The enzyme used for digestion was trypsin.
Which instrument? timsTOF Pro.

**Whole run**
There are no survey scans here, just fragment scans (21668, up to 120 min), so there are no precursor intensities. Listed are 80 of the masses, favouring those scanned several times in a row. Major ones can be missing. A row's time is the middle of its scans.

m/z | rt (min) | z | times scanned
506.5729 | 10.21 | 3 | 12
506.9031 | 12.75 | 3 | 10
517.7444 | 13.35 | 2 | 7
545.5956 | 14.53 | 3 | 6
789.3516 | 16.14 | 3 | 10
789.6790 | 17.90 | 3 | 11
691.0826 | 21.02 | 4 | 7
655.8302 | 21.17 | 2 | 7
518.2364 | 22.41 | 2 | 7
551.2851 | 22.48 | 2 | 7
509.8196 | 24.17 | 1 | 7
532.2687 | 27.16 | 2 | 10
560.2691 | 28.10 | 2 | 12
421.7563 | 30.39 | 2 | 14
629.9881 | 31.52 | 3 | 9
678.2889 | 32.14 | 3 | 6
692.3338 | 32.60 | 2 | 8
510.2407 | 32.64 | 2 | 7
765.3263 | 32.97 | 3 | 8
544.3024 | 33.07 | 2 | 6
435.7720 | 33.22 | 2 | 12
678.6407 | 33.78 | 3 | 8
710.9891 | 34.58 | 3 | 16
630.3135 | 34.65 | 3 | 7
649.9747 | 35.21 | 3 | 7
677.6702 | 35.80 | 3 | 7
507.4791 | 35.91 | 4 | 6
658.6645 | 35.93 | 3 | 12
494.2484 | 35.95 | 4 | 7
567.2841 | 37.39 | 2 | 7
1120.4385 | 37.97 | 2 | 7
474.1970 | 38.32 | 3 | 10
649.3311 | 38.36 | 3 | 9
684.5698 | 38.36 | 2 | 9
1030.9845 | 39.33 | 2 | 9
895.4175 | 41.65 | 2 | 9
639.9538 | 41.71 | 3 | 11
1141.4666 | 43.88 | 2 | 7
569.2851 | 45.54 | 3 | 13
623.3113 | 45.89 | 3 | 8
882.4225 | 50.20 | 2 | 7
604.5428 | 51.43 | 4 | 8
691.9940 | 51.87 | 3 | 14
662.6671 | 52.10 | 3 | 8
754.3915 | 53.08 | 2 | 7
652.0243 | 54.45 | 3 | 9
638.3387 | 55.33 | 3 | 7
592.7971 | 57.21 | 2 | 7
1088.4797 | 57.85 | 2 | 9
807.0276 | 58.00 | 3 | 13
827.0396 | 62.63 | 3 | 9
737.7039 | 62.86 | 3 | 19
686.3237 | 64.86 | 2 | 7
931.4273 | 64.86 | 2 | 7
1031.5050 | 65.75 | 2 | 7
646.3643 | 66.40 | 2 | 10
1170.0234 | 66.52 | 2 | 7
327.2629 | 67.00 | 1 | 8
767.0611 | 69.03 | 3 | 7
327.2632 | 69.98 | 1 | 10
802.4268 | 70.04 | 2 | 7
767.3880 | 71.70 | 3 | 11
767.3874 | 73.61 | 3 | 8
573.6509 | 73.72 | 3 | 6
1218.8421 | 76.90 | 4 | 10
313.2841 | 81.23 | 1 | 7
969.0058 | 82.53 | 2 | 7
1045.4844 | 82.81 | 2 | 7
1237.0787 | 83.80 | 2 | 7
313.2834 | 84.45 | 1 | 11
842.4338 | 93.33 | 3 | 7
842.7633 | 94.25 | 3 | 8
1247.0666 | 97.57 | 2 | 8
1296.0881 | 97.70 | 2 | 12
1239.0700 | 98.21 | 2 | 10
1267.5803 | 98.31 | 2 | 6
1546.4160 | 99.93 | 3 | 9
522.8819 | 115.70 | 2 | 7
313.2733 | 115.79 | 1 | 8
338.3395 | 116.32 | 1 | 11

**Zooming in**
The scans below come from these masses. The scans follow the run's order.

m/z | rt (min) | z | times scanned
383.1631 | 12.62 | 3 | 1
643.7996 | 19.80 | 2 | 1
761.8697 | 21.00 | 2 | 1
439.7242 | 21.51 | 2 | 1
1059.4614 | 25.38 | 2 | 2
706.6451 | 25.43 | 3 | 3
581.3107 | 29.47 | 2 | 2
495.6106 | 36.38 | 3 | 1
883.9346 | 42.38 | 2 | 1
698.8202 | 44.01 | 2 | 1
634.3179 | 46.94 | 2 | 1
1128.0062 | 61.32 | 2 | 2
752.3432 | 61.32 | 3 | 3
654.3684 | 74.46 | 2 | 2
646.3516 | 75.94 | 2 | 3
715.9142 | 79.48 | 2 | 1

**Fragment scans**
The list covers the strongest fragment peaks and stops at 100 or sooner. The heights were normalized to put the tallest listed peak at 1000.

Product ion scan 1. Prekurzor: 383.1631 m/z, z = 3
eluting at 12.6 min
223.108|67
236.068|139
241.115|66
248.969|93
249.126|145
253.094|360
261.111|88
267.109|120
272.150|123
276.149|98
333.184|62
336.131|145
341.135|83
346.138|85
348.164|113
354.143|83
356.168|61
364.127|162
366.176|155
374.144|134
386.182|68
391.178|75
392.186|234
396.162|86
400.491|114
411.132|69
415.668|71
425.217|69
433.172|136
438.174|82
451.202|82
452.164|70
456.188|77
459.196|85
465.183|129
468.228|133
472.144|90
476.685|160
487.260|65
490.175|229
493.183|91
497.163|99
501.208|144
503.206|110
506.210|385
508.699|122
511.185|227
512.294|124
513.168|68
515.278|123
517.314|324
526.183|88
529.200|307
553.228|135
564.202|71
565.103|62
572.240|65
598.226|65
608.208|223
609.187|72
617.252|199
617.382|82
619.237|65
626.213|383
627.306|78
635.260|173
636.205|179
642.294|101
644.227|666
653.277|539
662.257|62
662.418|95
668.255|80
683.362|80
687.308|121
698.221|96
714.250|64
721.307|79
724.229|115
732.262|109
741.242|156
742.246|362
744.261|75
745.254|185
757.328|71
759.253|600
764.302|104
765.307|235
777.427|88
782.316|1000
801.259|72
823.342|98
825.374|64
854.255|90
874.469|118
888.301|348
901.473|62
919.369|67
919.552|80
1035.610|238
Peaks accounted for:
| m/z | ion |
|---|---|
| 391.178 | y3 +DEK |
| 506.210 | y4 +D |
| 653.277 | y5 +F |
| 782.316 | y6 +E |
| 919.369 | y7 +H |
| 366.176 | b3 +IDH |
| 642.294 | b5 +EF |
| 757.328 | b6 +D |
| 635.260 | y5-H2O |
| 764.302 | y6-H2O |
| 765.307 | y6-NH3 |
| 508.699 | y8-H2O^2 |
| 348.164 | b3-H2O |
| 529.200 | int DHEF |
Call: IDHEFDDEK
Assignment confidence: highly likely
Other possibilities: none close

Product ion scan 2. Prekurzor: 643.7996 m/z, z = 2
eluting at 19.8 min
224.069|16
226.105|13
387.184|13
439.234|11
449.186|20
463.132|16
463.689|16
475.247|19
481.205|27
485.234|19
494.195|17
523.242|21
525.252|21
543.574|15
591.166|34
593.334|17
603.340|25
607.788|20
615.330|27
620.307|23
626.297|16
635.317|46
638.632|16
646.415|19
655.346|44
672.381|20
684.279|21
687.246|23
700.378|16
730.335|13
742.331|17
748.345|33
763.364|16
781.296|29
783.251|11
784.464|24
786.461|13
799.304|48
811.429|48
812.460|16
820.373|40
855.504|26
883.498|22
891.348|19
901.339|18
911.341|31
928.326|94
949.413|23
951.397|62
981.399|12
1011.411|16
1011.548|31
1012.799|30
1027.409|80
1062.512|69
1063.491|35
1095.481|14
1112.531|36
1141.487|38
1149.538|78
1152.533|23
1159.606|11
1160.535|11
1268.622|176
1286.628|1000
Peaks accounted for:
| m/z | ion |
|---|---|
| 603.340 | y5 |
| 763.364 | y6 +C[Carbamidomethyl] |
| 820.373 | y7 +G |
| 949.413 | y8 +E |
| 1062.512 | y9 +I |
| 1149.538 | y10 +S |
| 684.279 | b6 |
| 799.304 | b7 +D |
| 1027.409 | b9 +EV |
| 523.242 | y9-NH3^2 |
| 781.296 | b7-H2O |
Call: HSIEGC[Carbamidomethyl]DEVIK
Assignment confidence: almost certain
Other possibilities: none close

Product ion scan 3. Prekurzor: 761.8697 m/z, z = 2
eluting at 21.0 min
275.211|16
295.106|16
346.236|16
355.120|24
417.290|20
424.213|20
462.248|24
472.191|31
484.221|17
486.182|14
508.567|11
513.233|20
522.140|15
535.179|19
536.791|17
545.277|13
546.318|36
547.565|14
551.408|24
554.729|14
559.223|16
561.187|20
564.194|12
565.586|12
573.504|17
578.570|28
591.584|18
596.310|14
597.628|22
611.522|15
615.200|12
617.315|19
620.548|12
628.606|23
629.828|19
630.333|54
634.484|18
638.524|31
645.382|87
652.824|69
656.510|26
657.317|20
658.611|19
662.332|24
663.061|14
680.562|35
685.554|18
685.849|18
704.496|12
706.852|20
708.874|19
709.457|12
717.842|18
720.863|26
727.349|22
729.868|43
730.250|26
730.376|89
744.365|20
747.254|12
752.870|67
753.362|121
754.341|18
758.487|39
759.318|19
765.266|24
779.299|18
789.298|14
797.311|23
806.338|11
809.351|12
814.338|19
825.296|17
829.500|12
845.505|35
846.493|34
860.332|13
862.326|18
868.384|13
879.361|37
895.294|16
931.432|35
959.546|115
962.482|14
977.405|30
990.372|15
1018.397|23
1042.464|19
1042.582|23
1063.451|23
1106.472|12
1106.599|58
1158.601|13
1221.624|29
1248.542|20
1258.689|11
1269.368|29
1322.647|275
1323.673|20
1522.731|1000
Peaks accounted for:
| m/z | ion |
|---|---|
| 275.211 | y2 +KK |
| 417.290 | y4 +AA |
| 546.318 | y5 +E |
| 645.382 | y6 +V |
| 758.487 | y7 +L |
| 845.505 | y8 +S |
| 959.546 | y9 +N |
| 1106.599 | y10 +M[Oxidation] |
| 1221.624 | y11 +D |
| 1322.647 | y12 +T |
| 564.194 | b5 |
| 765.266 | b7 +NS |
| 977.405 | b9 +LV |
| 1106.472 | b10 +E |
| 1248.542 | b12 +AA |
| 1042.582 | y10-CH4SO |
| 545.277 | y10-NH3^2 |
| 652.824 | y12-H2O^2 |
| 717.842 | y13-NH3^2 |
| 747.254 | b7-H2O |
| 860.332 | b8-H2O |
| 1042.464 | b10-CH4SO |
| 729.868 | precursor-CH4SO^2 |
| 752.870 | precursor-H2O^2 |
| 753.362 | precursor-NH3^2 |
| 1522.731 | precursor |
Call: AETDM[Oxidation]NSLVEAAKK
Assignment confidence: almost certain
Other possibilities: none close

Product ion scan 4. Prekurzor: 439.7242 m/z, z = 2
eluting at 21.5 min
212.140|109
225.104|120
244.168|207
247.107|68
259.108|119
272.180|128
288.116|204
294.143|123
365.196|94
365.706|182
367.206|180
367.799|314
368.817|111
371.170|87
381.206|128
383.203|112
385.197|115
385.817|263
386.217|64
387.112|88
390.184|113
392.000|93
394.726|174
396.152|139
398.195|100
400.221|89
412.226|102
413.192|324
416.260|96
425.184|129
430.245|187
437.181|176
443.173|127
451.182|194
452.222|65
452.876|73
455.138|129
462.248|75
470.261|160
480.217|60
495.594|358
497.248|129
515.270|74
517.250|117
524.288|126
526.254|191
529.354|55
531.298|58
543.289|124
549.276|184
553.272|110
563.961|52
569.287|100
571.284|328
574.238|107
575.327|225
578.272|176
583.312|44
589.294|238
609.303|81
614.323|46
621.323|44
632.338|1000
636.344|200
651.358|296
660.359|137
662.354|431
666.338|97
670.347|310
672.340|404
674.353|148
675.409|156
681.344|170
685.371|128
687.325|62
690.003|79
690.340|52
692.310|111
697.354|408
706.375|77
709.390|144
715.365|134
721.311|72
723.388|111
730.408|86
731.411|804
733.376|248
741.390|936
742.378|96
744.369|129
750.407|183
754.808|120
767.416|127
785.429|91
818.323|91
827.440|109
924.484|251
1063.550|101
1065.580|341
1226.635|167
Peaks accounted for:
| m/z | ion |
|---|---|
| 244.168 | y2 +PK |
| 430.245 | y3 +W |
| 531.298 | y4 +T |
| 632.338 | y5 +T |
| 731.411 | y6 +V |
| 247.107 | b2 +M[Oxidation]V |
| 614.323 | y5-H2O |
Call: M[Oxidation]VTTWPK
Assignment confidence: more likely than not
Other possibilities: none close

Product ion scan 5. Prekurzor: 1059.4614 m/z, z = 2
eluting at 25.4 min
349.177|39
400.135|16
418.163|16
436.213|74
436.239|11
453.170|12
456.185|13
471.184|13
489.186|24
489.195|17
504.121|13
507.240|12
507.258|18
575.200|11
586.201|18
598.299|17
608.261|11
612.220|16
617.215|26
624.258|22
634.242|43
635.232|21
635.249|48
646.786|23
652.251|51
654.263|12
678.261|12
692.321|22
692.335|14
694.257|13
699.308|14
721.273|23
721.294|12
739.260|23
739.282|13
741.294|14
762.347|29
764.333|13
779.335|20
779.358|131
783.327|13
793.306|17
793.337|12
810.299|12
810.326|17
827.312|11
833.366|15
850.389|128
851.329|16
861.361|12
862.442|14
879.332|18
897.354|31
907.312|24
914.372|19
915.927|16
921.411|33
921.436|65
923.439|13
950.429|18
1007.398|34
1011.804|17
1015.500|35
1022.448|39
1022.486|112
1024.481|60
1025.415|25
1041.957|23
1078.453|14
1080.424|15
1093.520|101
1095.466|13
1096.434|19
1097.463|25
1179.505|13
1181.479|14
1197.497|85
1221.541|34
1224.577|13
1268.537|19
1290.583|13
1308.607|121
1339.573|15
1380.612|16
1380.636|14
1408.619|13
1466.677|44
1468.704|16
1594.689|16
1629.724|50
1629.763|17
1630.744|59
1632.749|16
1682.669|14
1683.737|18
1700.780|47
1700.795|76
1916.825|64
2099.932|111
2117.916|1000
Peaks accounted for:
| m/z | ion |
|---|---|
| 349.177 | y3 +SSR |
| 436.213 | y4 +S |
| 507.258 | y5 +A |
| 692.335 | y7 +NA |
| 779.358 | y8 +S |
| 850.389 | y9 +A |
| 921.436 | y10 +A |
| 1022.486 | y11 +T |
| 1093.520 | y12 +A |
| 1308.607 | y14 +SQ |
| 1466.677 | y16 +SA |
| 1629.763 | y17 +Y |
| 1700.780 | y18 +A |
| 1916.825 | y20 +SE |
| 418.163 | b4 |
| 489.195 | b5 +A |
| 652.251 | b6 +Y |
| 739.282 | b7 +S |
| 810.326 | b8 +A |
| 897.354 | b9 +S |
| 1025.415 | b10 +Q |
| 1096.434 | b11 +A |
| 1197.497 | b12 +T |
| 1268.537 | b13 +A |
| 1339.573 | b14 +A |
| 762.347 | y8-NH3 |
| 833.366 | y9-NH3 |
| 1290.583 | y14-H2O |
| 1683.737 | y18-NH3 |
| 950.429 | y20-NH3^2 |
| 471.184 | b5-H2O |
| 634.242 | b6-H2O |
| 635.232 | b6-NH3 |
| 721.273 | b7-H2O |
| 793.306 | b8-NH3 |
| 879.332 | b9-H2O |
| 1007.398 | b10-H2O |
| 1078.453 | b11-H2O |
| 1179.505 | b12-H2O |
| 624.258 | a6 |
| 2117.916 | precursor |
Call: SNSEAYSASQATAASNAASSSR
Assignment confidence: almost certain
Other possibilities: none close

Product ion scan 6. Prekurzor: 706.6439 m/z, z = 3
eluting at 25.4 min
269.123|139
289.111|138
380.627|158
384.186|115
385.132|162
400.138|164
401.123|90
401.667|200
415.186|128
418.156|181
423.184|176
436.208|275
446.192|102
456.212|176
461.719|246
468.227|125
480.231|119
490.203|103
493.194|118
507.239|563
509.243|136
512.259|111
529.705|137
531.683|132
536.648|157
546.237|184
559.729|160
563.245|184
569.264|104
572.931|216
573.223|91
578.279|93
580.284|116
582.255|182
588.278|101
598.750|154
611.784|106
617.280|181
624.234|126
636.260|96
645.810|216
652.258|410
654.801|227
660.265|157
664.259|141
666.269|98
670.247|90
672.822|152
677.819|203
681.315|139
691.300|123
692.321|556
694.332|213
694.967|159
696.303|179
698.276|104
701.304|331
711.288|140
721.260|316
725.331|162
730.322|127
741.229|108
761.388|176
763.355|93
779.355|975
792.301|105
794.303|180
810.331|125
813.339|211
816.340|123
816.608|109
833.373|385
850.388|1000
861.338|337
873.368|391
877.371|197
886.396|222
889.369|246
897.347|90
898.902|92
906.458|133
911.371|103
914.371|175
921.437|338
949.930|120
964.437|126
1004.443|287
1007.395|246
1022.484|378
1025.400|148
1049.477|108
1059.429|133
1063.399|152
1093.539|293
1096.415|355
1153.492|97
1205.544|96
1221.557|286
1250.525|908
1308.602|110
Same neutral mass as scan 5, in a different charge state and at about the same time. Recurring here: that scan's y4, y7, y8, y9, y10, y11, y12 and y14.
Peaks accounted for:
| m/z | ion |
|---|---|
| 436.208 | y4 |
| 507.239 | y5 +A |
| 578.279 | y6 +A |
| 692.321 | y7 +N |
| 779.355 | y8 +S |
| 850.388 | y9 +A |
| 921.437 | y10 +A |
| 1022.484 | y11 +T |
| 1093.539 | y12 +A |
| 1221.557 | y13 +Q |
| 1308.602 | y14 +S |
| 654.801 | y14^2 |
| 289.111 | b3 +SNS |
| 418.156 | b4 +E |
| 652.258 | b6 +AY |
| 810.331 | b8 +SA |
| 897.347 | b9 +S |
| 1025.400 | b10 +Q |
| 833.373 | y9-NH3 |
| 645.810 | y14-H2O^2 |
| 681.315 | y15-H2O^2 |
| 725.331 | y16-NH3^2 |
| 949.930 | y20-H2O^2 |
| 400.138 | b4-H2O |
| 401.123 | b4-NH3 |
| 721.260 | b7-H2O |
| 792.301 | b8-H2O |
| 1007.395 | b10-H2O |
| 1250.525 | b13-H2O |
Call: SNSEAYSASQATAASNAASSSR
Assignment confidence: almost certain
Other possibilities: none close

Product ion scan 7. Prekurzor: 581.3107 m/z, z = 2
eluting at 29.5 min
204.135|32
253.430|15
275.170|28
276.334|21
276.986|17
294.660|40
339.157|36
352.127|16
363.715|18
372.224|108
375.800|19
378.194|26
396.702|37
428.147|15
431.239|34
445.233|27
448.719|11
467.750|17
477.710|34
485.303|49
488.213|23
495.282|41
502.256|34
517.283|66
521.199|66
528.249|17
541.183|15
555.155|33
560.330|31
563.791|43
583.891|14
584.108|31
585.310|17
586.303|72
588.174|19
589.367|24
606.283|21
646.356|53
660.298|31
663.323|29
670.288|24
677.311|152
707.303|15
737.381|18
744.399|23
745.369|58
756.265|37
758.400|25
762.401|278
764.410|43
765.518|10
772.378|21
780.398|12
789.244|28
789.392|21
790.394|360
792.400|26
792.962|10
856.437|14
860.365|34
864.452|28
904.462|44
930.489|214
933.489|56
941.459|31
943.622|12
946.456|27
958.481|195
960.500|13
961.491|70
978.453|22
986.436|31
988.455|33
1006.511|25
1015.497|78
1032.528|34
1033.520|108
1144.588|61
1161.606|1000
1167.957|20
Peaks accounted for:
| m/z | ion |
|---|---|
| 204.135 | y2 +GK |
| 275.170 | y3 +A |
| 372.224 | y4 +P |
| 485.303 | y5 +L |
| 744.399 | y7 +VC[Carbamidomethyl] |
| 517.283 | b4 |
| 677.311 | b5 +C[Carbamidomethyl] |
| 339.157 | b5^2 |
| 790.394 | b6 +L |
| 958.481 | b8 +PA |
| 1015.497 | b9 +G |
| 772.378 | b6-H2O |
| 941.459 | b8-NH3 |
| 762.401 | a6 |
| 930.489 | a8 |
| 1161.606 | precursor |
Call: RNFVC[Carbamidomethyl]LPAGK
Assignment confidence: almost certain
Other possibilities: none close

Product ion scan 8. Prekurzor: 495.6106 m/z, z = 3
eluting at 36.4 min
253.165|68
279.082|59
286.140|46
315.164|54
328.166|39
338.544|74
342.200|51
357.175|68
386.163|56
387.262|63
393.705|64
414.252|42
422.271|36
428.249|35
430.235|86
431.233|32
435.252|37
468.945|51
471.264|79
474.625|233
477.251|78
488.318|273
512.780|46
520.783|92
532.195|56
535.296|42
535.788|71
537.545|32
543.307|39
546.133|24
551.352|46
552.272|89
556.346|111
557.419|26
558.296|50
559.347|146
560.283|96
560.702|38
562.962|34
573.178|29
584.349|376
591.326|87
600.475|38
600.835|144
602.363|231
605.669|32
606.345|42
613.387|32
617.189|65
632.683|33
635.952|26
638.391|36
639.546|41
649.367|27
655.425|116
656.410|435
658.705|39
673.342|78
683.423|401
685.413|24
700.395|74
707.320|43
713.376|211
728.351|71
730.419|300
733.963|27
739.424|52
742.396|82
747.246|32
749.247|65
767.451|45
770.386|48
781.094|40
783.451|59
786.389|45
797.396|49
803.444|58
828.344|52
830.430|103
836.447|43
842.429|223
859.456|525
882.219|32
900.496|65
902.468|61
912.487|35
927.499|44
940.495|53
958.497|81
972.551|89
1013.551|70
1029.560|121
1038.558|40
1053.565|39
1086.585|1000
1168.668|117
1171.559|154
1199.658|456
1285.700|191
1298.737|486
Peaks accounted for:
| m/z | ion |
|---|---|
| 602.363 | y5 |
| 730.419 | y6 +Q |
| 859.456 | y7 +E |
| 430.235 | y7^2 |
| 972.551 | y8 +I |
| 1029.560 | y9 +G |
| 1086.585 | y10 +G |
| 1199.658 | y11 +L |
| 1298.737 | y12 +V |
| 286.140 | b3 +GEV |
| 584.349 | y5-H2O |
| 842.429 | y7-NH3 |
| 535.296 | y10-NH3^2 |
| 591.326 | y11-H2O^2 |
| 342.200 | int EVL |
| 357.175 | int EQV |
Call: GEVLGGIEQVRAEK
Assignment confidence: almost certain
Other possibilities: none close

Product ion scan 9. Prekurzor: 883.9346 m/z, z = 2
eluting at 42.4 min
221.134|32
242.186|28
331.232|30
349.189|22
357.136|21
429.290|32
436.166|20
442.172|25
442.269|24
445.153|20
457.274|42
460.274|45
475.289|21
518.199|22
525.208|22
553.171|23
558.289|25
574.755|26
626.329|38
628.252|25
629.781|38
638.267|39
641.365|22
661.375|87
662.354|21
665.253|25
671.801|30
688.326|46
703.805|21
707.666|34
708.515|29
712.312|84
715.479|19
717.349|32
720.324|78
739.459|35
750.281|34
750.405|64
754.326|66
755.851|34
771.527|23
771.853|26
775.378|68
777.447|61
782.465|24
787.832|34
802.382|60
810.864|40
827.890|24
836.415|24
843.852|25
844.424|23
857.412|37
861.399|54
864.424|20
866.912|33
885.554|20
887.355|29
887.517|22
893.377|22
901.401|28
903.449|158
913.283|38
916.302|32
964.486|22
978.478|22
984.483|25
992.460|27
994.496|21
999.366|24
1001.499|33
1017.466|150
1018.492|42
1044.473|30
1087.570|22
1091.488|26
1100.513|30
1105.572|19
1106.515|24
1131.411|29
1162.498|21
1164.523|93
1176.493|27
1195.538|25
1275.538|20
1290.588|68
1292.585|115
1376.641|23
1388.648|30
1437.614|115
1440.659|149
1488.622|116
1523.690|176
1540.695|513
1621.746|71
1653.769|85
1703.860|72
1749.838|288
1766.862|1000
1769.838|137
Peaks accounted for:
| m/z | ion |
|---|---|
| 331.232 | y3 +ALK |
| 460.274 | y4 +E |
| 903.449 | y8 |
| 1164.523 | y10 +M[Oxidation]N |
| 1292.585 | y11 +Q |
| 720.324 | y12^2 +F |
| 1540.695 | y13 +T |
| 1653.769 | y14 +I |
| 475.289 | b4 |
| 864.424 | b7 +QM[Oxidation]N |
| 1106.515 | b9 +QN |
| 242.186 | y2-H2O |
| 688.326 | y12-CH4SO^2 |
| 457.274 | b4-H2O |
| 1766.862 | precursor |
| 518.199 | int QM[Oxidation]NQ |
Call: IITFQM[Oxidation]NQNSNEALK
Assignment confidence: almost certain
Other possibilities: none close

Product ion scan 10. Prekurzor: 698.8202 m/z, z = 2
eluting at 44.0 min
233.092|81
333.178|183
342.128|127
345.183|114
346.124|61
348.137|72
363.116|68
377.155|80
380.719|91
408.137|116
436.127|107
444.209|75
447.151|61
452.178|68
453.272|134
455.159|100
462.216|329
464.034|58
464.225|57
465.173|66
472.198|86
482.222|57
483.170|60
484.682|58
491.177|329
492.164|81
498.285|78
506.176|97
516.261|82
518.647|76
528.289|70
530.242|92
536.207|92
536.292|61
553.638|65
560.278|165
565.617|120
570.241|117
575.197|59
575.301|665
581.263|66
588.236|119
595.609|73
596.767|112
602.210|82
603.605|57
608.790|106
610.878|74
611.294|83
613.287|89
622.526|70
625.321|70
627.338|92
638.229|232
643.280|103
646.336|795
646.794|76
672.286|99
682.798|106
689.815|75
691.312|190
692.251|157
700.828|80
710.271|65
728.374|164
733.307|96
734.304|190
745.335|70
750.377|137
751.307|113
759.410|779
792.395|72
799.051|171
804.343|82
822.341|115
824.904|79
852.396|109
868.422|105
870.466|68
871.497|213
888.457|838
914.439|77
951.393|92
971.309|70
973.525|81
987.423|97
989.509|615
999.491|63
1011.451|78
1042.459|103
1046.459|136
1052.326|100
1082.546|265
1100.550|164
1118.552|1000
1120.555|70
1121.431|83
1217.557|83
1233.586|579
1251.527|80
Peaks accounted for:
| m/z | ion |
|---|---|
| 333.178 | y3 +ADK |
| 462.216 | y4 +E |
| 575.301 | y5 +I |
| 646.336 | y6 +A |
| 759.410 | y7 +L |
| 888.457 | y8 +E |
| 989.509 | y9 +T |
| 1118.552 | y10 +E |
| 1233.586 | y11 +D |
| 408.137 | b3 +YDE |
| 638.229 | b5 +TE |
| 751.307 | b6 +L |
| 822.341 | b7 +A |
| 444.209 | y4-H2O |
| 870.466 | y8-H2O |
| 1100.550 | y10-H2O |
| 608.790 | y11-NH3^2 |
| 491.177 | b4-H2O |
| 733.307 | b6-H2O |
| 804.343 | b7-H2O |
| 1046.459 | b9-H2O |
| 689.815 | precursor-H2O^2 |
| 346.124 | int DET |
Call: YDETELAIEADK
Assignment confidence: almost certain
Other possibilities: none close

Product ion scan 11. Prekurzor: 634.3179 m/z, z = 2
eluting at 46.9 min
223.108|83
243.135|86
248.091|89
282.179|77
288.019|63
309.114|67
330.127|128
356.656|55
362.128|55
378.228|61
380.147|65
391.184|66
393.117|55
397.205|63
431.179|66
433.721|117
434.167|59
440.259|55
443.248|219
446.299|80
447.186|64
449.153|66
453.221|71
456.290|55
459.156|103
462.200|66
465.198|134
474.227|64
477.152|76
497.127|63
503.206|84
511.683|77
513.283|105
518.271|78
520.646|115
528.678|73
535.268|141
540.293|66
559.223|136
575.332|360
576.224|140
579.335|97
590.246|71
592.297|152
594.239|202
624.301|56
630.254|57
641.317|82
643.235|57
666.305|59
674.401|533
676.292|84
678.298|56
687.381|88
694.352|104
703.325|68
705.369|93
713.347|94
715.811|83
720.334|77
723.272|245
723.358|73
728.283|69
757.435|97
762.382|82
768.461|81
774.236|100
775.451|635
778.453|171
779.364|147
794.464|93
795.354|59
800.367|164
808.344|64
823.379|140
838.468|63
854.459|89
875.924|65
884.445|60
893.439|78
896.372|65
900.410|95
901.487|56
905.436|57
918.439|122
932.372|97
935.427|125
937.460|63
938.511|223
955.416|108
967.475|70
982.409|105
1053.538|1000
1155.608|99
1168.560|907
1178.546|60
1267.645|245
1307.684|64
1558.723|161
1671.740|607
Peaks accounted for:
| m/z | ion |
|---|---|
| 446.299 | y4 |
| 575.332 | y5 +E |
| 674.401 | y6 +V |
| 775.451 | y7 +T |
| 938.511 | y8 +Y |
| 1053.538 | y9 +D |
| 1168.560 | y10 +D |
| 330.127 | b3 +VDD |
| 594.239 | b5 +YT |
| 935.427 | b8 +VEL |
| 757.435 | y7-H2O |
| 518.271 | y9-H2O^2 |
| 576.224 | b5-H2O |
| 443.248 | int TVEL |
Call: VDDYTVELVSK
Assignment confidence: almost certain
Other possibilities: none close

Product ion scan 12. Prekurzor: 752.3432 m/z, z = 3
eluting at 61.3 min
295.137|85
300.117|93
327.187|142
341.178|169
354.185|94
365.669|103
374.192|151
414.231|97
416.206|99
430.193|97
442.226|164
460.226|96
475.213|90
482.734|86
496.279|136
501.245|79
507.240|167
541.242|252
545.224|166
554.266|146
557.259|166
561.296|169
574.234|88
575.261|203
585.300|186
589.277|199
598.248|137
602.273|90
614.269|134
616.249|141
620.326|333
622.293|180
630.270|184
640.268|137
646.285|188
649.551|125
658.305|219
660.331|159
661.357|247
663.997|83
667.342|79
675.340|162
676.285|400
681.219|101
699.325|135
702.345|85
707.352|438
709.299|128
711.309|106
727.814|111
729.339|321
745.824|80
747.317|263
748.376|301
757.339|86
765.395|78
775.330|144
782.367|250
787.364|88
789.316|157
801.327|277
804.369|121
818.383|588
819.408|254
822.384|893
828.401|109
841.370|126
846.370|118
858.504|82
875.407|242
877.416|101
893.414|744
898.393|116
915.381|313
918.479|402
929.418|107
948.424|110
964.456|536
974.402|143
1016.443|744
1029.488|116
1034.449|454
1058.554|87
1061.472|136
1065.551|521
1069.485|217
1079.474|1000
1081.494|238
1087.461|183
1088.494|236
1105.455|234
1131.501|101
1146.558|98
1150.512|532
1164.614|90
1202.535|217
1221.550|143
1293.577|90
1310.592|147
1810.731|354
Peaks accounted for:
| m/z | ion |
|---|---|
| 507.240 | y5 |
| 620.326 | y6 +L |
| 707.352 | y7 +S |
| 354.185 | y7^2 |
| 822.384 | y8 +D |
| 893.414 | y9 +A |
| 964.456 | y10 +A |
| 482.734 | y10^2 |
| 1079.474 | y11 +D |
| 1150.512 | y12 +A |
| 1221.550 | y13 +A |
| 898.393 | y19^2 |
| 575.261 | b6 |
| 818.383 | b9 +TAA |
| 1034.449 | b11 +ES |
| 804.369 | y8-H2O |
| 875.407 | y9-H2O |
| 1061.472 | y11-H2O |
| 602.273 | y13-H2O^2 |
| 646.285 | y14-NH3^2 |
| 745.824 | y16-H2O^2 |
| 341.178 | b4-H2O |
| 442.226 | b5-H2O |
| 557.259 | b6-H2O |
| 658.305 | b7-H2O |
| 729.339 | b8-H2O |
| 929.418 | b10-H2O |
| 1016.443 | b11-H2O |
| 1087.461 | b12-H2O |
Call: TASVTDTAAESAADAADSLSDSAK
Assignment confidence: almost certain
Other possibilities: none close

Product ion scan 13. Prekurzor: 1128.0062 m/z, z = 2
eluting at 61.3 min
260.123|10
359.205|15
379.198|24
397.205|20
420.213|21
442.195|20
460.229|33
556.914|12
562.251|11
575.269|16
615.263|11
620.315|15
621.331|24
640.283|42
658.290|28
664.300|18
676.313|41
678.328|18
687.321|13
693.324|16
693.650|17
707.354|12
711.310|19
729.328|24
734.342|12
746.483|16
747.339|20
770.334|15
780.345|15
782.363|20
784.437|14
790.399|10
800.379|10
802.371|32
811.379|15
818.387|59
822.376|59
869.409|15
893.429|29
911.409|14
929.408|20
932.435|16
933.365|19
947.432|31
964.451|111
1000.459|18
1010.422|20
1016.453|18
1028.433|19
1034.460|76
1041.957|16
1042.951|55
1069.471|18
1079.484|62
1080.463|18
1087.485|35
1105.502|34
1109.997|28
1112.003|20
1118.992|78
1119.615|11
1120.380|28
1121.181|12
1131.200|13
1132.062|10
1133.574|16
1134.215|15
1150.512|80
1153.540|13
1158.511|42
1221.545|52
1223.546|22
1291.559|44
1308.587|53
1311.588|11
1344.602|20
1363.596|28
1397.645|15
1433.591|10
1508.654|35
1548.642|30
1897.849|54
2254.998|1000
The same neutral mass as scan 12, at another charge and at about the same time. Shared peaks include that scan's y6, y7, y8, y9, y10, y11, y12 and y13.
Peaks accounted for:
| m/z | ion |
|---|---|
| 420.213 | y4 |
| 620.315 | y6 +LS |
| 707.354 | y7 +S |
| 822.376 | y8 +D |
| 893.429 | y9 +A |
| 964.451 | y10 +A |
| 1079.484 | y11 +D |
| 1150.512 | y12 +A |
| 1221.545 | y13 +A |
| 1308.587 | y14 +S |
| 1508.654 | y16 +AE |
| 1041.957 | y22^2 |
| 260.123 | b3 +TAS |
| 575.269 | b6 +VTD |
| 676.313 | b7 +T |
| 747.339 | b8 +A |
| 818.387 | b9 +A |
| 947.432 | b10 +E |
| 1034.460 | b11 +S |
| 1105.502 | b12 +A |
| 1291.559 | b14 +AD |
| 1548.642 | b17 +AAD |
| 729.328 | b8-H2O |
| 800.379 | b9-H2O |
| 929.408 | b10-H2O |
| 1016.453 | b11-H2O |
| 1087.485 | b12-H2O |
| 1158.511 | b13-H2O |
| 1344.602 | b15-H2O |
| 1118.992 | precursor-H2O^2 |
| 2254.998 | precursor |
Call: TASVTDTAAESAADAADSLSDSAK
Assignment confidence: almost certain
Other possibilities: none close

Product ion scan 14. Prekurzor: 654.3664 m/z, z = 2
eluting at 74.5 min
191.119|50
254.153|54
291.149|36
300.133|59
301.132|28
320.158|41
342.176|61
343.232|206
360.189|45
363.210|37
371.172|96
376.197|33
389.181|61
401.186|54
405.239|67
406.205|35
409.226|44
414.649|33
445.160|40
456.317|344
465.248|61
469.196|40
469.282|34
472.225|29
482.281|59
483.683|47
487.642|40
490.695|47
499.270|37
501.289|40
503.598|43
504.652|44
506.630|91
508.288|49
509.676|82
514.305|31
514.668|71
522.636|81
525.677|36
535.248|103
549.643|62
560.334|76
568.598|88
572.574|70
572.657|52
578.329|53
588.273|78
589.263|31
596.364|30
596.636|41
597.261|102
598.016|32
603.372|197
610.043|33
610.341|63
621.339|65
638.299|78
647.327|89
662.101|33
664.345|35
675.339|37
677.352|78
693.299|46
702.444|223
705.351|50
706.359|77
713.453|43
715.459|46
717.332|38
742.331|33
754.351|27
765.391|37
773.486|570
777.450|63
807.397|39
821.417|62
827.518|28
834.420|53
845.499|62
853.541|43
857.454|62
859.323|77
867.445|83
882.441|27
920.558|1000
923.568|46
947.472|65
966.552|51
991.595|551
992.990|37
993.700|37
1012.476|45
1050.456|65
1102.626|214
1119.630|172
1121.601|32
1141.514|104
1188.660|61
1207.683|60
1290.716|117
Peaks accounted for:
| m/z | ion |
|---|---|
| 343.232 | y3 +PVK |
| 456.317 | y4 +L |
| 603.372 | y5 +F |
| 702.444 | y6 +V |
| 773.486 | y7 +A |
| 920.558 | y8 +F |
| 991.595 | y9 +A |
| 1119.630 | y10 +Q |
| 560.334 | y10^2 |
| 535.248 | b5 |
| 705.351 | b7 +AV |
| 1102.626 | y10-NH3 |
| 1188.660 | y11-H2O |
| 588.273 | b6-H2O |
| 589.263 | b6-NH3 |
| 834.420 | b8-H2O |
| 465.248 | int FAVF |
Call: TSQAFAVFLPVK
Assignment confidence: almost certain
Other possibilities: none close

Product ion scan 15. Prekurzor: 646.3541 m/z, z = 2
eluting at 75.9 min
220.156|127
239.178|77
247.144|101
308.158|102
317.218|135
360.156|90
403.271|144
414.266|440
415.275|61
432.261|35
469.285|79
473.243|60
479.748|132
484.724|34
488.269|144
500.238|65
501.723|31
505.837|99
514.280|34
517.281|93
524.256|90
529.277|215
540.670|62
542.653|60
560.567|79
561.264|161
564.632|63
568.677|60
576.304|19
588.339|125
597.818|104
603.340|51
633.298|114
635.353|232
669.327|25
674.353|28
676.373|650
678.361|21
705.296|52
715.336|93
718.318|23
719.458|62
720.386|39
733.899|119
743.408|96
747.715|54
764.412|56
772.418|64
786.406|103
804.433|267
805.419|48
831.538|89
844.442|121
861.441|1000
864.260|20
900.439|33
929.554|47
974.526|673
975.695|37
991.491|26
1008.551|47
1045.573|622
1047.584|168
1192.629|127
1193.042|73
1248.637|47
Peaks accounted for:
| m/z | ion |
|---|---|
| 317.218 | y3 +IGK |
| 414.266 | y4 +P |
| 676.373 | y6 +FD |
| 804.433 | y7 +Q |
| 861.441 | y8 +G |
| 974.526 | y9 +L |
| 1045.573 | y10 +A |
| 1192.629 | y11 +F |
| 247.144 | b2 +VF |
| 786.406 | y7-H2O |
| 514.280 | y10-H2O^2 |
| 360.156 | int FDP |
Call: VFALGQFDPIGK
Assignment confidence: almost certain
Other possibilities: none close

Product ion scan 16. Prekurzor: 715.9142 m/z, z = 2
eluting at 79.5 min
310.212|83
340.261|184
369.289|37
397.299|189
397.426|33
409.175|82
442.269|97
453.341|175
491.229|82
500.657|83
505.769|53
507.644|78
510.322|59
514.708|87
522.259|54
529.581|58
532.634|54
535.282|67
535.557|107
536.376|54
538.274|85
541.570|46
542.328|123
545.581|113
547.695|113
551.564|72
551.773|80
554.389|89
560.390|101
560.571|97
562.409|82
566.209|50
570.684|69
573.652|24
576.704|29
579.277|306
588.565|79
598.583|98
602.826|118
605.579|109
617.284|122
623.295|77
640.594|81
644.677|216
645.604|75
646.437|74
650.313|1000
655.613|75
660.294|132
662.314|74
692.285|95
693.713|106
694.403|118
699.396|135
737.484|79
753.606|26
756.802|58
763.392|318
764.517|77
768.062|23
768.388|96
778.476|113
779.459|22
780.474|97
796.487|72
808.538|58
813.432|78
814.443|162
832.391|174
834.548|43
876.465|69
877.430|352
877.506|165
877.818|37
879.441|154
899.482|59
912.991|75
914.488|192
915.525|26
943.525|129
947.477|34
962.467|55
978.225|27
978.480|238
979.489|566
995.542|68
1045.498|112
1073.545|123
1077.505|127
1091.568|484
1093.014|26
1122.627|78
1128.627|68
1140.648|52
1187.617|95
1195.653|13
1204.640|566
Peaks accounted for:
| m/z | ion |
|---|---|
| 409.175 | y3 +M[Oxidation]DK |
| 522.259 | y4 +L |
| 579.277 | y5 +G |
| 650.313 | y6 +A |
| 763.392 | y7 +I |
| 877.430 | y8 +N |
| 978.480 | y9 +T |
| 1091.568 | y10 +L |
| 1204.640 | y11 +L |
| 602.826 | y11^2 |
| 340.261 | b3 +LIL |
| 453.341 | b4 +L |
| 554.389 | b5 +T |
| 699.396 | y7-CH4SO |
| 914.488 | y9-CH4SO |
| 1073.545 | y10-H2O |
| 1140.648 | y11-CH4SO |
| 1187.617 | y11-NH3 |
| 536.376 | b5-H2O |
| 834.548 | b8-H2O |
Call: LILLTNIAGLM[Oxidation]DK
Assignment confidence: almost certain
Other possibilities: none close

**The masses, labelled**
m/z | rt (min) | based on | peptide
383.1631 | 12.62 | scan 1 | IDHEFDDEK
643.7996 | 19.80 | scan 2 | HSIEGC[Carbamidomethyl]DEVIK
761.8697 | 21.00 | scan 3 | AETDM[Oxidation]NSLVEAAKK
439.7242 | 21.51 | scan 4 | M[Oxidation]VTTWPK (uncertain)
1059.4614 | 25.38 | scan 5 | SNSEAYSASQATAASNAASSSR
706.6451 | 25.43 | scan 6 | SNSEAYSASQATAASNAASSSR
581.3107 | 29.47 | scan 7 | RNFVC[Carbamidomethyl]LPAGK
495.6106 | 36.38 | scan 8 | GEVLGGIEQVRAEK
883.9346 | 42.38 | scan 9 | IITFQM[Oxidation]NQNSNEALK
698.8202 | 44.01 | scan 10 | YDETELAIEADK
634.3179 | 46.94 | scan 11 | VDDYTVELVSK
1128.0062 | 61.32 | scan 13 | TASVTDTAAESAADAADSLSDSAK
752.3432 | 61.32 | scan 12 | TASVTDTAAESAADAADSLSDSAK
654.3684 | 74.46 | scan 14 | TSQAFAVFLPVK
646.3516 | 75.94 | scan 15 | VFALGQFDPIGK
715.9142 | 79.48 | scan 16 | LILLTNIAGLM[Oxidation]DK